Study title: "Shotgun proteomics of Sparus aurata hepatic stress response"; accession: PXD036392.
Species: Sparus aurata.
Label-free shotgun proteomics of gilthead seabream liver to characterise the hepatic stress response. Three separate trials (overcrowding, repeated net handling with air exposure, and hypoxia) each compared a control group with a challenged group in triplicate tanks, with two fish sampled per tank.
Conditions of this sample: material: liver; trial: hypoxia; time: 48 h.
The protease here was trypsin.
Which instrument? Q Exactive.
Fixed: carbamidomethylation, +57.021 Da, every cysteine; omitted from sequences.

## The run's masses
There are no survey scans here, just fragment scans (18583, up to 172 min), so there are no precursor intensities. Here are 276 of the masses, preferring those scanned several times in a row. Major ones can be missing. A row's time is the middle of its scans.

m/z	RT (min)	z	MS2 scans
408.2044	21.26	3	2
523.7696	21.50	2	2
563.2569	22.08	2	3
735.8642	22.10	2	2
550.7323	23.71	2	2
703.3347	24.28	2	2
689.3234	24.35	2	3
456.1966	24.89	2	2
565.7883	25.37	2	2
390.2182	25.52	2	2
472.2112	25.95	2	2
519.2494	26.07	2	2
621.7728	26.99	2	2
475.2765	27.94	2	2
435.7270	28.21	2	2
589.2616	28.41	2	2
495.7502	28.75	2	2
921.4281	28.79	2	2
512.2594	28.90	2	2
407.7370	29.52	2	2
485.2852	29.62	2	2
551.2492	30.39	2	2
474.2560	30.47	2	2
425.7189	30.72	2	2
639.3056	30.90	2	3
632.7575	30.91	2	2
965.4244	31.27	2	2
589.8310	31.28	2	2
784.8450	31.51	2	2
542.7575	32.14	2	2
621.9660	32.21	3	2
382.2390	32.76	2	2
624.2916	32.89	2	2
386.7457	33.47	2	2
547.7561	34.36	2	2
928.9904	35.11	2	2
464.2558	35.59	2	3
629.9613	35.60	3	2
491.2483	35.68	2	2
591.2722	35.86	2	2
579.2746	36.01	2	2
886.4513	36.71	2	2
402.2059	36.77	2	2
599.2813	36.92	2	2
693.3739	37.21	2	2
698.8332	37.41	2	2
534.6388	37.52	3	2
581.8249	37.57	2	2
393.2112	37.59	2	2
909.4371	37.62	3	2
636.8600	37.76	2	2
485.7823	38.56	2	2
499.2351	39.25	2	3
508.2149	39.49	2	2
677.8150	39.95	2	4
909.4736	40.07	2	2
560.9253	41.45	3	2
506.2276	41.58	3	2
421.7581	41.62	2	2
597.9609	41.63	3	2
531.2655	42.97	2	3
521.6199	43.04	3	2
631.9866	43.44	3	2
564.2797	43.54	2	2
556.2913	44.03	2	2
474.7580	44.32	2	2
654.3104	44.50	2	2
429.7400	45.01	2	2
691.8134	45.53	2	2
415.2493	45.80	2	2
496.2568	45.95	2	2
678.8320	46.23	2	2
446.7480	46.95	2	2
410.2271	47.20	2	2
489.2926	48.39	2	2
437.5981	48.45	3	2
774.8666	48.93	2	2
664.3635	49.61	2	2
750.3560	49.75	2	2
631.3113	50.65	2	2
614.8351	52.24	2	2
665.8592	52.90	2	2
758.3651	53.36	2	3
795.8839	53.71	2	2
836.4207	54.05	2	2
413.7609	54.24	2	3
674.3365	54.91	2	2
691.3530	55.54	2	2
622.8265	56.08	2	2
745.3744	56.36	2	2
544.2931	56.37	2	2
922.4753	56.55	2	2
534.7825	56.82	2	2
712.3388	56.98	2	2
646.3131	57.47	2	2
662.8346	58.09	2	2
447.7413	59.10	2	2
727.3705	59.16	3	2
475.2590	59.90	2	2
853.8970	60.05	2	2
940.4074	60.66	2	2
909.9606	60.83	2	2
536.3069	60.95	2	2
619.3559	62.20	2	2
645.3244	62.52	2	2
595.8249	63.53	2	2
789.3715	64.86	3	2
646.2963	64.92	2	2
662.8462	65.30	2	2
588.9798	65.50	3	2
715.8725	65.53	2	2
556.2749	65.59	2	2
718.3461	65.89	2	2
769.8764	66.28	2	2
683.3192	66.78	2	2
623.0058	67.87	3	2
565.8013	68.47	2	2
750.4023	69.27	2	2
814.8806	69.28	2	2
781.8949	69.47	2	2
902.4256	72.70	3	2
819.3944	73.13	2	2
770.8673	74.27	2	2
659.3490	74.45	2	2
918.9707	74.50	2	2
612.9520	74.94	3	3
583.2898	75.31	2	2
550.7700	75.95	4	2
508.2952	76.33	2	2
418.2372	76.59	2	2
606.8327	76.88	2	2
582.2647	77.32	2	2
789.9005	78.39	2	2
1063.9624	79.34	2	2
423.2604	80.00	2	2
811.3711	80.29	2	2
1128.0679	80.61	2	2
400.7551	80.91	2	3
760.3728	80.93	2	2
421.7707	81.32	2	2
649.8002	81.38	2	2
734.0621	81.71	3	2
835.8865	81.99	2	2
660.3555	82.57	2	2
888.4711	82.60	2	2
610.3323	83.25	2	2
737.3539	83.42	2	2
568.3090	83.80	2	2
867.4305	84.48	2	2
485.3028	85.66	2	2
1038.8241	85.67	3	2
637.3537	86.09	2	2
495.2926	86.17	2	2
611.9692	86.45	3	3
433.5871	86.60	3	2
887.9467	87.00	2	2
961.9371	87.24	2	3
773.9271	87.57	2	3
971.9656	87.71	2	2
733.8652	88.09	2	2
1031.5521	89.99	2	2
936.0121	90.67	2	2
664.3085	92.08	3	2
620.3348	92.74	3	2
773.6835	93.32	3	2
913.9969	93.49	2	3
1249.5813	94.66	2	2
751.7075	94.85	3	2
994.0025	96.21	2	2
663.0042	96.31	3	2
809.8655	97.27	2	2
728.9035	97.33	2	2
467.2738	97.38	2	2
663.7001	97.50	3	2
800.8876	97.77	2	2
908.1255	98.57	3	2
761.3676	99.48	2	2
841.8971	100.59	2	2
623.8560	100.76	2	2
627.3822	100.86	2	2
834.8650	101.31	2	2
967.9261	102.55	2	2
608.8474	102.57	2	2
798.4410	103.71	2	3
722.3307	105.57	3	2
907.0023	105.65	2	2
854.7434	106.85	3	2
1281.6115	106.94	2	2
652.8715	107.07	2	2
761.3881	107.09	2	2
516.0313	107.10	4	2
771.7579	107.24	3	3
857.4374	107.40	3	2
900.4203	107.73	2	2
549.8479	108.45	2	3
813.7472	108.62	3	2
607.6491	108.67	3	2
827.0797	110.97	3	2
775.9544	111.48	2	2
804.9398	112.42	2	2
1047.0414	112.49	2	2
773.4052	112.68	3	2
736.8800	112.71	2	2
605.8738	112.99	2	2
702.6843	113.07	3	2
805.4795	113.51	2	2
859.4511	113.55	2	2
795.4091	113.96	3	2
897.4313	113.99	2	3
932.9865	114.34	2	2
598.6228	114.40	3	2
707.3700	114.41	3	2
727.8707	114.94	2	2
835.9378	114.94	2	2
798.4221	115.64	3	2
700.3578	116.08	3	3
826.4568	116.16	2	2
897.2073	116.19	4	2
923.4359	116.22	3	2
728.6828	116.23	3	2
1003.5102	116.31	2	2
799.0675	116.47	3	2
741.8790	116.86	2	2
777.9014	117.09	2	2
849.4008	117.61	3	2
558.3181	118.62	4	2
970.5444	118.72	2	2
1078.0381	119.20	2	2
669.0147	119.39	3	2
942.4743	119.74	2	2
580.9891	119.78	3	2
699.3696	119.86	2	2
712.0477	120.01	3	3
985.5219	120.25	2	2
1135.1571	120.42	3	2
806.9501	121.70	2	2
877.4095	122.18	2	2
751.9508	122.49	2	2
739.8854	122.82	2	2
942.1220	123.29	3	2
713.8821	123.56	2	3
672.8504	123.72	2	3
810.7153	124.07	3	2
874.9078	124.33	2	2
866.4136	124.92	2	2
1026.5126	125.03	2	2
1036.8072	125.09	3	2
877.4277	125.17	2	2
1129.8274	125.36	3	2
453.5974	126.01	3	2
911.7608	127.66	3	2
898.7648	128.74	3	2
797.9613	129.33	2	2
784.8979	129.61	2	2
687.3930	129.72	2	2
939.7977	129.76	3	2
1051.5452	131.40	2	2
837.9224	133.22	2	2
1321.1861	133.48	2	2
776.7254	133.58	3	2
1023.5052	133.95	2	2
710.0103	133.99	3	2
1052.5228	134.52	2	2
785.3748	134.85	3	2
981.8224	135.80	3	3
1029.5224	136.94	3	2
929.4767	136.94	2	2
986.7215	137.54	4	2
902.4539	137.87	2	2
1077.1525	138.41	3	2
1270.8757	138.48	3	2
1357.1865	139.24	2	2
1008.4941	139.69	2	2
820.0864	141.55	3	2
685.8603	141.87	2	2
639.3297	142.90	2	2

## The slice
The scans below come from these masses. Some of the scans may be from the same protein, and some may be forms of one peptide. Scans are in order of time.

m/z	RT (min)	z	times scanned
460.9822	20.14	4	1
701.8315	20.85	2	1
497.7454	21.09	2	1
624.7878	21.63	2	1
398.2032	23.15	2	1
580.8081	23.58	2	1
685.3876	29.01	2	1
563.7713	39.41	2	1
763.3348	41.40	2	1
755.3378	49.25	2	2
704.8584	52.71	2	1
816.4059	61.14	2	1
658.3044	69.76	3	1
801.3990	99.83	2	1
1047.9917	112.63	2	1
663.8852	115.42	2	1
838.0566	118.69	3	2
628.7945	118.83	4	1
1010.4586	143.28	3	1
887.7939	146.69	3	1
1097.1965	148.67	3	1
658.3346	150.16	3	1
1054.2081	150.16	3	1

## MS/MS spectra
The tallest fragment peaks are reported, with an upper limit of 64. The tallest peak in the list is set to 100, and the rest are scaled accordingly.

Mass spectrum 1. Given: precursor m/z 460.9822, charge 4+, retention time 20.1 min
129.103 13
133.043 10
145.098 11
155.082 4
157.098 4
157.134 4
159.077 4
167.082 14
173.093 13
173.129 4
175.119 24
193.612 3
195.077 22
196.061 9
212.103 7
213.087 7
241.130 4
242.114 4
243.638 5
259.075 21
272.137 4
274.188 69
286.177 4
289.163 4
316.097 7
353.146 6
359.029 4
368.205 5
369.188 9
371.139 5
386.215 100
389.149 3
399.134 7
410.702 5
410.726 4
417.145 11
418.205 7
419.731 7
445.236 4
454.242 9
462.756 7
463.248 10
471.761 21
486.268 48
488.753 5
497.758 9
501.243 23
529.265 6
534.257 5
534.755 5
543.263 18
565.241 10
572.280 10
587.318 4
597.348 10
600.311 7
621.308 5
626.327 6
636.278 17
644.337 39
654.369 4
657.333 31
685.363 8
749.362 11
Likeliest peptide: TRKPNPGSSCVGVDPNR (99%)
From: Carboxypeptidase A1 (CPA1, A0A671V097)
Fragment assignments:
133.043: imm(C(cam))
175.119: y1
193.612: y3++
241.130: b2-NH3
242.114: internal-PGS
272.137: y2-NH3
289.163: y2
368.205: y3-H2O
369.188: y3-NH3
386.215: y3
410.726: b8-H2O++
419.731: b8++
454.242: b9-H2O++
463.248: b9++
501.243: y4
534.257: b10-H2O++
534.755: b10-NH3++
543.263: b10++
597.348: b5
600.311: y5
621.308: b12++
657.333: y6

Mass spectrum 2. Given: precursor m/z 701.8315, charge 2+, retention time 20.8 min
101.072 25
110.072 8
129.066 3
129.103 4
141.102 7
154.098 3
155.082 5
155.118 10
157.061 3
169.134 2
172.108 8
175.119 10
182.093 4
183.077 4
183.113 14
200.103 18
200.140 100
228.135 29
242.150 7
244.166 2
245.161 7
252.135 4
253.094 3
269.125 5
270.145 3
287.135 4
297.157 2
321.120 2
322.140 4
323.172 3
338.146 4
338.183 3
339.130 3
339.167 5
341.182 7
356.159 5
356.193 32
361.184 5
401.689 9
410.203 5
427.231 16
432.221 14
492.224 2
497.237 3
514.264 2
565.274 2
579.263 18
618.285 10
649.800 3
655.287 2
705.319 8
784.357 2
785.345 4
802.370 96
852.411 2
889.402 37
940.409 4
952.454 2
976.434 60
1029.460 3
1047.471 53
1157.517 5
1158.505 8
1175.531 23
Likeliest peptide: NIQASSPSGEAGER (99%)
From: 2-oxoglutarate dehydrogenase complex component E1 (OGDHL, A0A671Y055)
Fragment assignments:
101.072: imm(Q)
129.066: internal-AG
172.108: internal-QA-CO
175.119: y1
200.103: internal-QA
200.140: a2
228.135: b2
242.150: internal-IQ
287.135: y2-NH3
338.183: b3-H2O
339.167: b3-NH3
356.193: b3
361.184: y3
401.689: y8++
410.203: b4-NH3
427.231: b4
432.221: y4
497.237: b5-NH3
514.264: b5
579.263: y12-H2O++
618.285: y6
705.319: y7
784.357: y8-H2O
785.345: y8-NH3
802.370: y8
889.402: y9
976.434: y10
1029.460: y11-H2O
1047.471: y11
1157.517: y12-H2O
1158.505: y12-NH3
1175.531: y12

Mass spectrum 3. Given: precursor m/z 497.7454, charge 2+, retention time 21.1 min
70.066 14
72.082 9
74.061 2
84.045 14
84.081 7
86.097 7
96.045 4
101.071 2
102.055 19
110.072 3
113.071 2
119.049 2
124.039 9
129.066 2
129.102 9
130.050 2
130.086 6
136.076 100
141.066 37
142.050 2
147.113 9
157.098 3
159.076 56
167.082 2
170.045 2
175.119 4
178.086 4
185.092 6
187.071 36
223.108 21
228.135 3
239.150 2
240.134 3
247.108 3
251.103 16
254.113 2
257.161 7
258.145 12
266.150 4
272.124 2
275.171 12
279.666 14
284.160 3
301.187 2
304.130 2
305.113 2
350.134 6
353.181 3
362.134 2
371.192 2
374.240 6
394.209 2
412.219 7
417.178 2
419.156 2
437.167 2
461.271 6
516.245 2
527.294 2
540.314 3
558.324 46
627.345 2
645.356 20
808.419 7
Likeliest peptide: GEYSPSVQK (99%)
From: Uricase (uox, A0A671YRD6)
Fragment assignments:
70.066: imm(P)
72.082: imm(V)
84.045: imm(E-H2O)
84.081: imm(K-NH3)
101.071: imm(Q)
102.055: imm(E)
129.102: y1-H2O
130.086: y1-NH3
136.076: imm(Y)
147.113: y1
157.098: internal-SP-CO
159.076: a2
167.082: internal-SP-H2O
185.092: internal-SP
187.071: b2
223.108: internal-YS-CO
228.135: internal-VQ
251.103: internal-YS
254.113: internal-SPS-H2O
257.161: y2-H2O
258.145: y2-NH3
266.150: internal-PSV-H2O
272.124: internal-SPS
275.171: y2
279.666: y5++
284.160: internal-PSV
350.134: b3
371.192: internal-SPSV
374.240: y3
412.219: internal-PSVQ
419.156: b4-H2O
437.167: b4
461.271: y4
540.314: y5-H2O
558.324: y5
627.345: y6-H2O
645.356: y6
808.419: y7

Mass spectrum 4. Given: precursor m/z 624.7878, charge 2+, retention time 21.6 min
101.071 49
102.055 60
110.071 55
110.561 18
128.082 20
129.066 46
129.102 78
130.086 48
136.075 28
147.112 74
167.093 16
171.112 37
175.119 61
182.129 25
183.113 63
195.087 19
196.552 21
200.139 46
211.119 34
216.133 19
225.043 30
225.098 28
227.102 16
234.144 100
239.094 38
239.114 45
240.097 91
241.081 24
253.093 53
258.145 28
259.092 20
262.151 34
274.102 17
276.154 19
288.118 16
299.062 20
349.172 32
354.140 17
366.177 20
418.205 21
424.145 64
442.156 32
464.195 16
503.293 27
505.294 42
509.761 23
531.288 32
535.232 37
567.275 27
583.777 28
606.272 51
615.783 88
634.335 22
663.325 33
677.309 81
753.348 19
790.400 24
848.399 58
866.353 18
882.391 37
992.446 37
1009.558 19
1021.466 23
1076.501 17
Likeliest peptide: QQDSLAAADDSK (99%)
From: Huntingtin-interacting protein 1 (HIP1, A0A671WX58)
Fragment assignments:
101.071: a1
129.102: y1-H2O
130.086: y1-NH3
147.112: y1
216.133: y2-H2O
234.144: y2
239.114: b2-H2O
240.097: b2-NH3
349.172: y3
354.140: b3-H2O
442.156: b4-NH3
464.195: y4
535.232: y5
606.272: y6
615.783: precursor-H2O++
677.309: y7
790.400: y8
882.391: b9-H2O
992.446: y10

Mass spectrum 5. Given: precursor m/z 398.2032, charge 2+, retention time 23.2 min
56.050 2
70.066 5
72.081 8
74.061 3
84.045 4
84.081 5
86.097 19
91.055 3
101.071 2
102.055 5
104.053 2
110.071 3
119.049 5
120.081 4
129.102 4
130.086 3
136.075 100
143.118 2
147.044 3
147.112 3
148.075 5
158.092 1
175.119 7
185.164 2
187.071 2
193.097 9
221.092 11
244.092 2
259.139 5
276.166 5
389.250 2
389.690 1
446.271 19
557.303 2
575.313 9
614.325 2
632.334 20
Likeliest peptide: YGEGITR (99%)
From: Crystallin, lambda 1 (CRYL1, A0A671UE50)
Fragment assignments:
74.061: imm(T)
84.045: imm(E-H2O)
86.097: imm(L/I)
102.055: imm(E)
136.075: imm(Y)
158.092: y1-NH3
175.119: y1
187.071: internal-GE
193.097: a2
221.092: b2
244.092: internal-GEG
259.139: y2-NH3
276.166: y2
389.250: y3
389.690: precursor-NH3++
446.271: y4
557.303: y5-H2O
575.313: y5
614.325: y6-H2O
632.334: y6

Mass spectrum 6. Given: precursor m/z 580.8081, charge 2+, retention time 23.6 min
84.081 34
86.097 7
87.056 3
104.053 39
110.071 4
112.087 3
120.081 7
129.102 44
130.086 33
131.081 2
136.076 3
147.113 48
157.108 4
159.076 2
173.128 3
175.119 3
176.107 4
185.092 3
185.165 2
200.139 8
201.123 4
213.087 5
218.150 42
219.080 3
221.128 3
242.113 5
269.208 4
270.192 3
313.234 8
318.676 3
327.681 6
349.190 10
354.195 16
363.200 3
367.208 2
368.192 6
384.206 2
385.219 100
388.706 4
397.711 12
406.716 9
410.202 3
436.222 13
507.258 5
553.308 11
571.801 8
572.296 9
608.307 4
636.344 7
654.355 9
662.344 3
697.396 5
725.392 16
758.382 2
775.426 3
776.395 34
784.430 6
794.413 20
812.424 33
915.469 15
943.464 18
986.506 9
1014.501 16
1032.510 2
Likeliest peptide: RLDPATASMAK (99%)
From: Long-chain specific acyl-CoA dehydrogenase, mitochondrial (ACADL, A0A671WYB1)
Fragment assignments:
84.081: imm(K-NH3)
86.097: imm(L/I)
104.053: imm(M)
112.087: imm(R-NH3)
129.102: y1-H2O
130.086: y1-NH3
131.081: internal-AS-CO
147.113: y1
159.076: internal-AS
185.092: internal-DP-CO
200.139: y2-H2O
201.123: y2-NH3
213.087: internal-DP
218.150: y2
219.080: internal-SM
270.192: b2
318.676: b6-H2O++
327.681: b6++
349.190: y3
354.195: b7-H2O++
363.200: b7++
367.208: b3-H2O
368.192: b3-NH3
385.219: b3
388.706: y8++
397.711: b8-H2O++
406.716: b8++
436.222: y4
507.258: y5
553.308: b5
571.801: precursor-H2O++
572.296: precursor-NH3++
608.307: y6
636.344: b6-H2O
654.355: b6
697.396: a7
725.392: b7
758.382: y8-H2O
776.395: y8
784.430: a8
794.413: b8-H2O
812.424: b8
915.469: a9
943.464: b9
986.506: a10
1014.501: b10

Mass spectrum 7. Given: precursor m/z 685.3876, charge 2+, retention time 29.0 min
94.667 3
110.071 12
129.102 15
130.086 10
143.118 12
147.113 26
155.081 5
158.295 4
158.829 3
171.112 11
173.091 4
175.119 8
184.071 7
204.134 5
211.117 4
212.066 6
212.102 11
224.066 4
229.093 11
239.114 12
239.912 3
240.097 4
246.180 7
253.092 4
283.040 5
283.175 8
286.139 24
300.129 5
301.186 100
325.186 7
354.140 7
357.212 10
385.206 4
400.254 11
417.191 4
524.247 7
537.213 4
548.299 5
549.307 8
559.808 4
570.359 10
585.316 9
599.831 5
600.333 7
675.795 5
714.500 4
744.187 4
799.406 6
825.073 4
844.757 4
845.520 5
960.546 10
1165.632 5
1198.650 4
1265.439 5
Likeliest peptide: AVTHDFKPNIVK as its M+1 isotope (99%)
From: Beta-ureidopropionase (UPB1, A0A671XIF1)
Fragment assignments:
110.071: imm(H)
129.102: y1-H2O
130.086: y1-NH3
143.118: a2
147.113: y1
171.112: b2
246.180: y2
325.186: internal-PNI
354.140: internal-THD
524.247: b5
549.307: y9++
570.359: y5
599.831: y10++
600.333: y10++ isotope
799.406: b7
845.520: y7
960.546: y8
1198.650: y10

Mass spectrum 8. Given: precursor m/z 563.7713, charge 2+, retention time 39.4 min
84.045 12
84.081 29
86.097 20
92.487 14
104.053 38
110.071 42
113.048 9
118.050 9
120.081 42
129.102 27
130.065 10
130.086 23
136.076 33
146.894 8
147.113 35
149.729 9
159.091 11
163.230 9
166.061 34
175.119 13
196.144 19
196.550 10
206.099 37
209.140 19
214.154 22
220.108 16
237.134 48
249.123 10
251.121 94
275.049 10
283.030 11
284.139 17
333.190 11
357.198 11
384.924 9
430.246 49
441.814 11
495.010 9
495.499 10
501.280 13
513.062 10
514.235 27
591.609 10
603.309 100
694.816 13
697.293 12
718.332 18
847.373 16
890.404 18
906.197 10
Likeliest peptide: VHMEEAPWK (99%)
From: Uricase (uox, A0A671YRD6)
Fragment assignments:
84.045: imm(E-H2O)
84.081: imm(K-NH3)
104.053: imm(M)
110.071: imm(H)
129.102: y1-H2O
130.086: y1-NH3
147.113: y1
159.091: imm(W)
209.140: a2
237.134: b2
333.190: y2
430.246: y3
501.280: y4
514.235: y8++
697.293: b6
890.404: y7

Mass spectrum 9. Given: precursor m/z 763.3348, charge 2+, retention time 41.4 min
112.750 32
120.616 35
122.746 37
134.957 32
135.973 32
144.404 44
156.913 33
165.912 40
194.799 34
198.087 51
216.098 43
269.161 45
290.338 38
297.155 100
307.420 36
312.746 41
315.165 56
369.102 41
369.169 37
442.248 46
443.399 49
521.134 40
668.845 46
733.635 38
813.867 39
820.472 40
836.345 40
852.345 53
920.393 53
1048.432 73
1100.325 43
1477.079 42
Likeliest peptide: AGSVVEM[+15.9949]QGDEMTR (35%); AGSVVEMQGDEM[+15.9949]TR (20%)
From: Isocitrate dehydrogenase [NADP] (IDH1, A0A671YFF8), if the peptide is right
Fragment assignments for the first candidate:
198.087: b3-H2O
216.098: b3
297.155: b4-H2O
315.165: b4
836.345: y7
1048.432: y9-CH4SO

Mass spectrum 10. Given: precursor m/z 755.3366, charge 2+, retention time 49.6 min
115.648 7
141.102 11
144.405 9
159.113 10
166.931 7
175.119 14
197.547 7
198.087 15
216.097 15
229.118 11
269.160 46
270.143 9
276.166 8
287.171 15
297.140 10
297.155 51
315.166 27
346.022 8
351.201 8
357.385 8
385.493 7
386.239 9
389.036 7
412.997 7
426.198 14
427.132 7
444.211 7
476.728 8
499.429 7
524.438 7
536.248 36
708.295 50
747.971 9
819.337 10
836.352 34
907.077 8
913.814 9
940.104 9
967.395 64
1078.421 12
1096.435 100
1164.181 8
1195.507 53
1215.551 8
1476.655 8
Likeliest peptide: AGSVVEMQGDEMTR (99%)
From: Isocitrate dehydrogenase [NADP] (IDH1, A0A671YFF8)
Fragment assignments:
175.119: y1
198.087: b3-H2O
216.097: b3
229.118: internal-VE
276.166: y2
287.171: a4
297.155: b4-H2O
315.166: b4
536.248: y4
708.295: y6
836.352: y7
967.395: y8
1078.421: y9-H2O
1096.435: y9
1195.507: y10

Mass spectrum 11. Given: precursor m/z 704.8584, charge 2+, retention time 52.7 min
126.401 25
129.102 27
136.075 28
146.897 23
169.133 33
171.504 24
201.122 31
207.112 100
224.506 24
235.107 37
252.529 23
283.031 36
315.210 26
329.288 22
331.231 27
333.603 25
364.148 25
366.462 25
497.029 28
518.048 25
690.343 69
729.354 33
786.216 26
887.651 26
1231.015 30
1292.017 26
Likeliest peptide: SFEVQKPPFDSK (90%)
From: NADPH--cytochrome P450 reductase (POR, A0A671WZZ0)
Fragment assignments:
129.102: y1-H2O
207.112: a2
235.107: b2
364.148: b3
690.343: y6

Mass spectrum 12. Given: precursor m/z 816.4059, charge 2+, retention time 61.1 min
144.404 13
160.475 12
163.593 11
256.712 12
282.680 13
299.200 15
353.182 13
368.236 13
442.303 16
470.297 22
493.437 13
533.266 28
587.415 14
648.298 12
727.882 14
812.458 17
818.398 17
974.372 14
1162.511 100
Likeliest peptide: KLDLPSCAVDAASER (90%)
From: Beta-ureidopropionase (UPB1, A0A671XIF1)
Fragment assignments:
442.303: a4
470.297: b4
533.266: y5
648.298: y6
818.398: y8
1162.511: y11

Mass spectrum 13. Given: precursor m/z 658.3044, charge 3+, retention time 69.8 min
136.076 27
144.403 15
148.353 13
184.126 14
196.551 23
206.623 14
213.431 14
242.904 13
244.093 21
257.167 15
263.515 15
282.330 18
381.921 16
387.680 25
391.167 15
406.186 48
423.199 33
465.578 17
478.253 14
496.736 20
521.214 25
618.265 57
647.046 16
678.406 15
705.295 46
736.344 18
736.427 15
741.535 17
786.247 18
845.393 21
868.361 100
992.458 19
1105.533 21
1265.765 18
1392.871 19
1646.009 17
Likeliest peptide: N[+0.9840]GVEHVHAFIYSPDACR (90%)
From: Uricase (uox, A0A671YRD6)
Fragment assignments:
136.076: imm(Y)
387.680: b7++
406.186: y3
423.199: b8++
496.736: b9++
521.214: y4
618.265: y5
705.295: y6
845.393: b8
868.361: y7
992.458: b9
1105.533: b10

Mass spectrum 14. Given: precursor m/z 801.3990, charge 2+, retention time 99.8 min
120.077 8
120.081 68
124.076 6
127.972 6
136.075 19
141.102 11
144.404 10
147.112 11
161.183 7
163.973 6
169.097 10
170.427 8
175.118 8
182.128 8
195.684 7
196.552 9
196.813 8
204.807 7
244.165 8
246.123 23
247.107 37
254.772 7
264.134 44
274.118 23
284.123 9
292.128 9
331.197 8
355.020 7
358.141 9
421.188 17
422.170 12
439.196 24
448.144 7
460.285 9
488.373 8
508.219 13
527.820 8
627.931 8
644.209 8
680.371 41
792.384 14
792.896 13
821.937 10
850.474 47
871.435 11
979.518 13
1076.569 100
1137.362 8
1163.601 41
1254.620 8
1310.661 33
Likeliest peptide: QYFSPEGIGYSVVR (99%)
From: Glucosylceramidase (GBA1, A0A671WHI4)
Fragment assignments:
120.081: imm(F)
136.075: imm(Y)
175.118: y1
264.134: a2
274.118: b2-H2O
284.123: internal-PEG
292.128: b2
421.188: b3-H2O
422.170: b3-NH3
439.196: b3
460.285: y4
508.219: b4-H2O
680.371: y6
850.474: y8
979.518: y9
1076.569: y10
1163.601: y11
1310.661: y12

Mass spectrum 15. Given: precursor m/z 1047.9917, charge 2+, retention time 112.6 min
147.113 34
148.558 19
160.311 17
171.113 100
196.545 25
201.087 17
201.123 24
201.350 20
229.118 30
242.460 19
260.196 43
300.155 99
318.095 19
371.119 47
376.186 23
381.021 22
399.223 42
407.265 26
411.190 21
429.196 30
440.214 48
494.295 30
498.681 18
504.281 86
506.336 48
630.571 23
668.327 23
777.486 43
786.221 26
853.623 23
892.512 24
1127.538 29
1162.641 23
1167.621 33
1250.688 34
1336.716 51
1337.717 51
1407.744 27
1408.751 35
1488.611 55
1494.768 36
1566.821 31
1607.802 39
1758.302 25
Likeliest peptide: DDSAVTSHDSSTN[+0.9840]GLISFLK (99%)
From: Glucose-6-phosphate isomerase (GPI, A0A671TGH4)
Fragment assignments:
147.113: y1
260.196: y2
318.095: b3
371.119: b4-H2O
399.223: internal-N[+0.9840]GLI
407.265: y3
494.295: y4
777.486: y7
892.512: y8
1167.621: y11
1488.611: b15
1607.802: y15

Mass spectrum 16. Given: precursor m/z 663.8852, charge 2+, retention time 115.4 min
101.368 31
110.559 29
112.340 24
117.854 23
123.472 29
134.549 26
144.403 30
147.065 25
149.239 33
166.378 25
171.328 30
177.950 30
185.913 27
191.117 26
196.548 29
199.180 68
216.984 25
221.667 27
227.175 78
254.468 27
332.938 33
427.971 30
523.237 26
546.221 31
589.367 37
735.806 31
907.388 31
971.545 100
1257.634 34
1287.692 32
Likeliest peptide: LIEHKRVFER (60%)
From: Nucleolar complex associated 4 homolog (NOC4L, A0A671TME0), if the peptide is right
Fragment assignments:
199.180: a2
227.175: b2
971.545: y7

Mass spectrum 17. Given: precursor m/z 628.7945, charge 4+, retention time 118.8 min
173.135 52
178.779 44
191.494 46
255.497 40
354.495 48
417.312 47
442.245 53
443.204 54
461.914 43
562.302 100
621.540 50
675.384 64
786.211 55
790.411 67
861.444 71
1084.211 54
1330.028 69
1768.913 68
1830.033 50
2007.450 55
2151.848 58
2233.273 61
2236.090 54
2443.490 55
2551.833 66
Likeliest peptide: EDFGGHHPDPNLTYAADLVNAMK (60%)
From: Phosphoglucomutase 1 (efcab7, A0A671W698), if the peptide is right
Fragment assignments:
562.302: y5
675.384: y6
790.411: y7
861.444: y8

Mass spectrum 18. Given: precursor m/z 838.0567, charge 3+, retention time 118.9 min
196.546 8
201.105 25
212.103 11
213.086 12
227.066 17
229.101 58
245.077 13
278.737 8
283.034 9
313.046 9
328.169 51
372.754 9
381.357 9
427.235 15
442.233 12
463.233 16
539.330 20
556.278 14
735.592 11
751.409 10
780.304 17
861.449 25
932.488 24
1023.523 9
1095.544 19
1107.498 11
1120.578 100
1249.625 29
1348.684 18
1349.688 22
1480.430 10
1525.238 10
Likeliest peptide: EDFGGHHPDPNLTYAADLVNAMK (90%)
From: Phosphoglucomutase 1 (efcab7, A0A671W698)
Fragment assignments:
227.066: b2-H2O
245.077: b2
442.233: internal-DLVN
463.233: y4
780.304: b7
861.449: y8
932.488: y9
1095.544: y10

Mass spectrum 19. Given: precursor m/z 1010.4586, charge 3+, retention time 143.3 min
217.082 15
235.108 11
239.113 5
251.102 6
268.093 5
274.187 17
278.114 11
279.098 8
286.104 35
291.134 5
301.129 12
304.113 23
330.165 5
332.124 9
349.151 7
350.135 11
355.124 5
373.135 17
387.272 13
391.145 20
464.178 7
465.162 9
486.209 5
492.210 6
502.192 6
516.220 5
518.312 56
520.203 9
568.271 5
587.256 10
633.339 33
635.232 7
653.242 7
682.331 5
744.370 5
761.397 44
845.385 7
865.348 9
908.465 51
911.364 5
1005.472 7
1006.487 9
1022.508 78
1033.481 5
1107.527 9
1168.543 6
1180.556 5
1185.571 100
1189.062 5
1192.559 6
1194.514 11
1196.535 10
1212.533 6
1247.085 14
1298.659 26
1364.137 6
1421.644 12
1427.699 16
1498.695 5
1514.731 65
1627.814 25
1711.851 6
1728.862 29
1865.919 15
Likeliest peptide: STDSFDYANYHTISEIYNFQDMLVR (99%)
From: Carboxypeptidase A1 (CPA1, A0A671V097)
Fragment assignments:
217.082: internal-TD
235.108: internal-SF
239.113: internal-HT
251.102: internal-DY-CO
274.187: y2
278.114: internal-NY
279.098: internal-DY
286.104: b3-H2O
301.129: internal-YH
304.113: b3
330.165: internal-ISE
332.124: internal-DSF-H2O
349.151: internal-YAN
350.135: internal-DSF
373.135: b4-H2O
387.272: y3
391.145: b4
464.178: internal-DYAN
465.162: internal-DSFD
486.209: internal-ANYH
516.220: internal-NYHT
518.312: y4
520.203: b5-H2O
633.339: y5
635.232: b6-H2O
653.242: b6
744.370: y6-NH3
761.397: y6
908.465: y7
1006.487: y16-NH3++
1022.508: y8
1107.527: y18++
1168.543: y9-NH3
1180.556: y19-NH3++
1185.571: y9
1189.062: y19++
1298.659: y10
1427.699: y11
1514.731: y12
1627.814: y13
1728.862: y14
1865.919: y15

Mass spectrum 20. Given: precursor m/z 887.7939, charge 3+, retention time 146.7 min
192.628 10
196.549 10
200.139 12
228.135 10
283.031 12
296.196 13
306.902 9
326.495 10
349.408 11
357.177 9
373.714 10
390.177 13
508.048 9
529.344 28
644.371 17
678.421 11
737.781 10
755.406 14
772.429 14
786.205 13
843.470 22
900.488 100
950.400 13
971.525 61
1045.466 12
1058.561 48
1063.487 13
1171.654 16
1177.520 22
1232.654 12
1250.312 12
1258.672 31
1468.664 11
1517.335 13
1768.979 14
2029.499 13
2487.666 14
Likeliest peptide: GFGGAMTDAAAINILSLSAGAQDQLLR (99%)
From: Glucosylceramidase (GBA1, A0A671WHI4)
Fragment assignments:
200.139: internal-IN-CO
228.135: internal-IN
357.177: internal-DQL
390.177: b5
529.344: y4
644.371: y5
755.406: y6-NH3
772.429: y6
843.470: y7
900.488: y8
950.400: b11
971.525: y9
1045.466: b12-H2O
1058.561: y10
1063.487: b12
1177.520: b13
1258.672: y12

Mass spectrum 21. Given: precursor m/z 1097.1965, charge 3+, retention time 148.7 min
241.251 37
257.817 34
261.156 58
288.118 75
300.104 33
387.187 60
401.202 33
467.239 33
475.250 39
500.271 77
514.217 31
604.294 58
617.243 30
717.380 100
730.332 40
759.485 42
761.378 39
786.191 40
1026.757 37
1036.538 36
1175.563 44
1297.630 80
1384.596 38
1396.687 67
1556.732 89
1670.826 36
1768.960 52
Likeliest peptide: VLTDAVDDITSIDDFLCVSENHILEDVNK (90%)
From: Catenin alpha-1 (ctnna1, A0A671TZE5)
Fragment assignments:
261.156: y2
288.118: internal-TDA
387.187: internal-TDAV
401.202: internal-LTDA
475.250: y4
500.271: b5
604.294: y5
717.380: y6
1297.630: y11
1396.687: y12
1556.732: y13

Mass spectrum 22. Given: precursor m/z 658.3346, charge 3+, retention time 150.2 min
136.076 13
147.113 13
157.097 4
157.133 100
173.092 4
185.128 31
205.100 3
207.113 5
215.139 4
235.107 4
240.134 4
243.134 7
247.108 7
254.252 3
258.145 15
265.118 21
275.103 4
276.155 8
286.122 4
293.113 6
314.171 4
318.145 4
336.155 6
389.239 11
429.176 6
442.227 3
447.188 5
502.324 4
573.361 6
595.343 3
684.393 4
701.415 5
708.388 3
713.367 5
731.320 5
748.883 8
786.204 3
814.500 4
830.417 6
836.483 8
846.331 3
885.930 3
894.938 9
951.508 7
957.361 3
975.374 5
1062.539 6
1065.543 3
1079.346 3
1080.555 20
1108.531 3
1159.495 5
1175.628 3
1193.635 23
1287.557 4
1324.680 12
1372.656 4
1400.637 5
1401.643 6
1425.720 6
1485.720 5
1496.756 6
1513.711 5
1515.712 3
Likeliest peptide: AIEYATMIEDLQALLEK plus a sodium ion in place of a proton (+21.982 Da), site not determined (90%)
From: Carboxypeptidase A1 (CPA1, A0A671V097)
Fragment assignments:
136.076: imm(Y)
147.113: y1
157.133: a2
173.092: internal-AT
185.128: b2
207.113: internal-YA-CO
215.139: internal-IE-CO
235.107: internal-YA
243.134: internal-IE
258.145: y2-H2O
265.118: internal-EY-CO
275.103: internal-EY-H2O
276.155: y2
293.113: internal-EY
314.171: b3
318.145: internal-YAT-H2O
336.155: internal-YAT
389.239: y3
502.324: y4
573.361: y5
684.393: y6-NH3
701.415: y6
713.367: y12++
748.883: y13++
814.500: y7
830.417: y14++
885.930: y15-H2O++
894.938: y15++
951.508: y8
1062.539: y9-H2O
1080.555: y9
1159.495: b10
1175.628: y10-H2O
1193.635: y10
1324.680: y11
1400.637: b12
1401.643: b12 isotope
1425.720: y12
1496.756: y13

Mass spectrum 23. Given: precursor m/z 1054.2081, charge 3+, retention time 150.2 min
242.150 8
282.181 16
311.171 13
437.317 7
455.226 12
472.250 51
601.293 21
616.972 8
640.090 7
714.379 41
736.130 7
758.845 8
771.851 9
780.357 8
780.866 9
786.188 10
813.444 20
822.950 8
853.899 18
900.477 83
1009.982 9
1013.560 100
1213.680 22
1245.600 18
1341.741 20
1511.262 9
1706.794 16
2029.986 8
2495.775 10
Likeliest peptide: VTVFQQNQHYAENFIQSIISVIEPAER (90%)
From: Phosphoglucomutase 1 (efcab7, A0A671W698)
Fragment assignments:
242.150: internal-IQ
282.181: b3-H2O
455.226: y4-NH3
472.250: y4
601.293: y5
714.379: y6
771.851: b13-NH3++
780.357: b13++
813.444: y7
853.899: b14++
900.477: y8
1013.560: y9
1213.680: y11
1245.600: b10
1341.741: y12
1706.794: b14

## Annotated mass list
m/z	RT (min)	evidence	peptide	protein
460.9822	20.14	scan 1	TRKPNPGSSCVGVDPNR	CPA1
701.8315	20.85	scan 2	NIQASSPSGEAGER	OGDHL
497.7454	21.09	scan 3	GEYSPSVQK	uox
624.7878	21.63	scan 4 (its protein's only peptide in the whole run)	QQDSLAAADDSK	HIP1 (rests on one peptide)
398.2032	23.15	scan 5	YGEGITR	CRYL1
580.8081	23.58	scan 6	RLDPATASMAK	ACADL
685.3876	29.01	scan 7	AVTHDFKPNIVK as its M+1 isotope	UPB1
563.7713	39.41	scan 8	VHMEEAPWK	uox
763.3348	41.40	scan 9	AGSVVEM[+15.9949]QGDEMTR (only a guess)	IDH1, if the peptide is right
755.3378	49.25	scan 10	AGSVVEMQGDEMTR	IDH1
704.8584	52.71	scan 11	SFEVQKPPFDSK	POR
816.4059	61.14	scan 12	KLDLPSCAVDAASER	UPB1
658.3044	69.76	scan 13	N[+0.9840]GVEHVHAFIYSPDACR	uox
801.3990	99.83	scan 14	QYFSPEGIGYSVVR	GBA1
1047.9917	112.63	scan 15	DDSAVTSHDSSTN[+0.9840]GLISFLK	GPI
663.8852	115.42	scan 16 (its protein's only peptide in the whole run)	LIEHKRVFER (uncertain)	NOC4L, if the peptide is right (rests on one peptide)
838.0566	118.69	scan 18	EDFGGHHPDPNLTYAADLVNAMK	efcab7
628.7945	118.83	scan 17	EDFGGHHPDPNLTYAADLVNAMK (uncertain)	efcab7, if the peptide is right
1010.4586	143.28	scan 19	STDSFDYANYHTISEIYNFQDMLVR	CPA1
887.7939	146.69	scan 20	GFGGAMTDAAAINILSLSAGAQDQLLR	GBA1
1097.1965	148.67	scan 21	VLTDAVDDITSIDDFLCVSENHILEDVNK	ctnna1
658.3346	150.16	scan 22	AIEYATMIEDLQALLEK and a sodium ion in place of a proton (+21.982 Da), position not fixed by the fragments	CPA1
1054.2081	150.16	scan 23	VTVFQQNQHYAENFIQSIISVIEPAER	efcab7

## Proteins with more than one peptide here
- Scans 1, 19 and 22: 3 peptides of Carboxypeptidase A1 (CPA1, A0A671V097). These scans cover residues 95-111, 127-151 and 252-268 of its 432 residues.
- Scans 3, 8 and 13: 3 peptides of Uricase (uox, A0A671YRD6). These scans cover residues 105-113, 118-134 and 224-232 of its 299 residues.
- Scans 7 and 12: 2 peptides of Beta-ureidopropionase (UPB1, A0A671XIF1). These scans cover residues 36-50 and 371-382 of its 383 residues.
- Scans 14 and 20: 2 peptides of Glucosylceramidase (GBA1, A0A671WHI4). These scans cover residues 106-146 of its 523 residues.
- Scans 18 and 23: 2 peptides of Phosphoglucomutase 1 (efcab7, A0A671W698). These scans cover residues 86-112 and 314-336 of its 621 residues. Scan 17 may belong here too.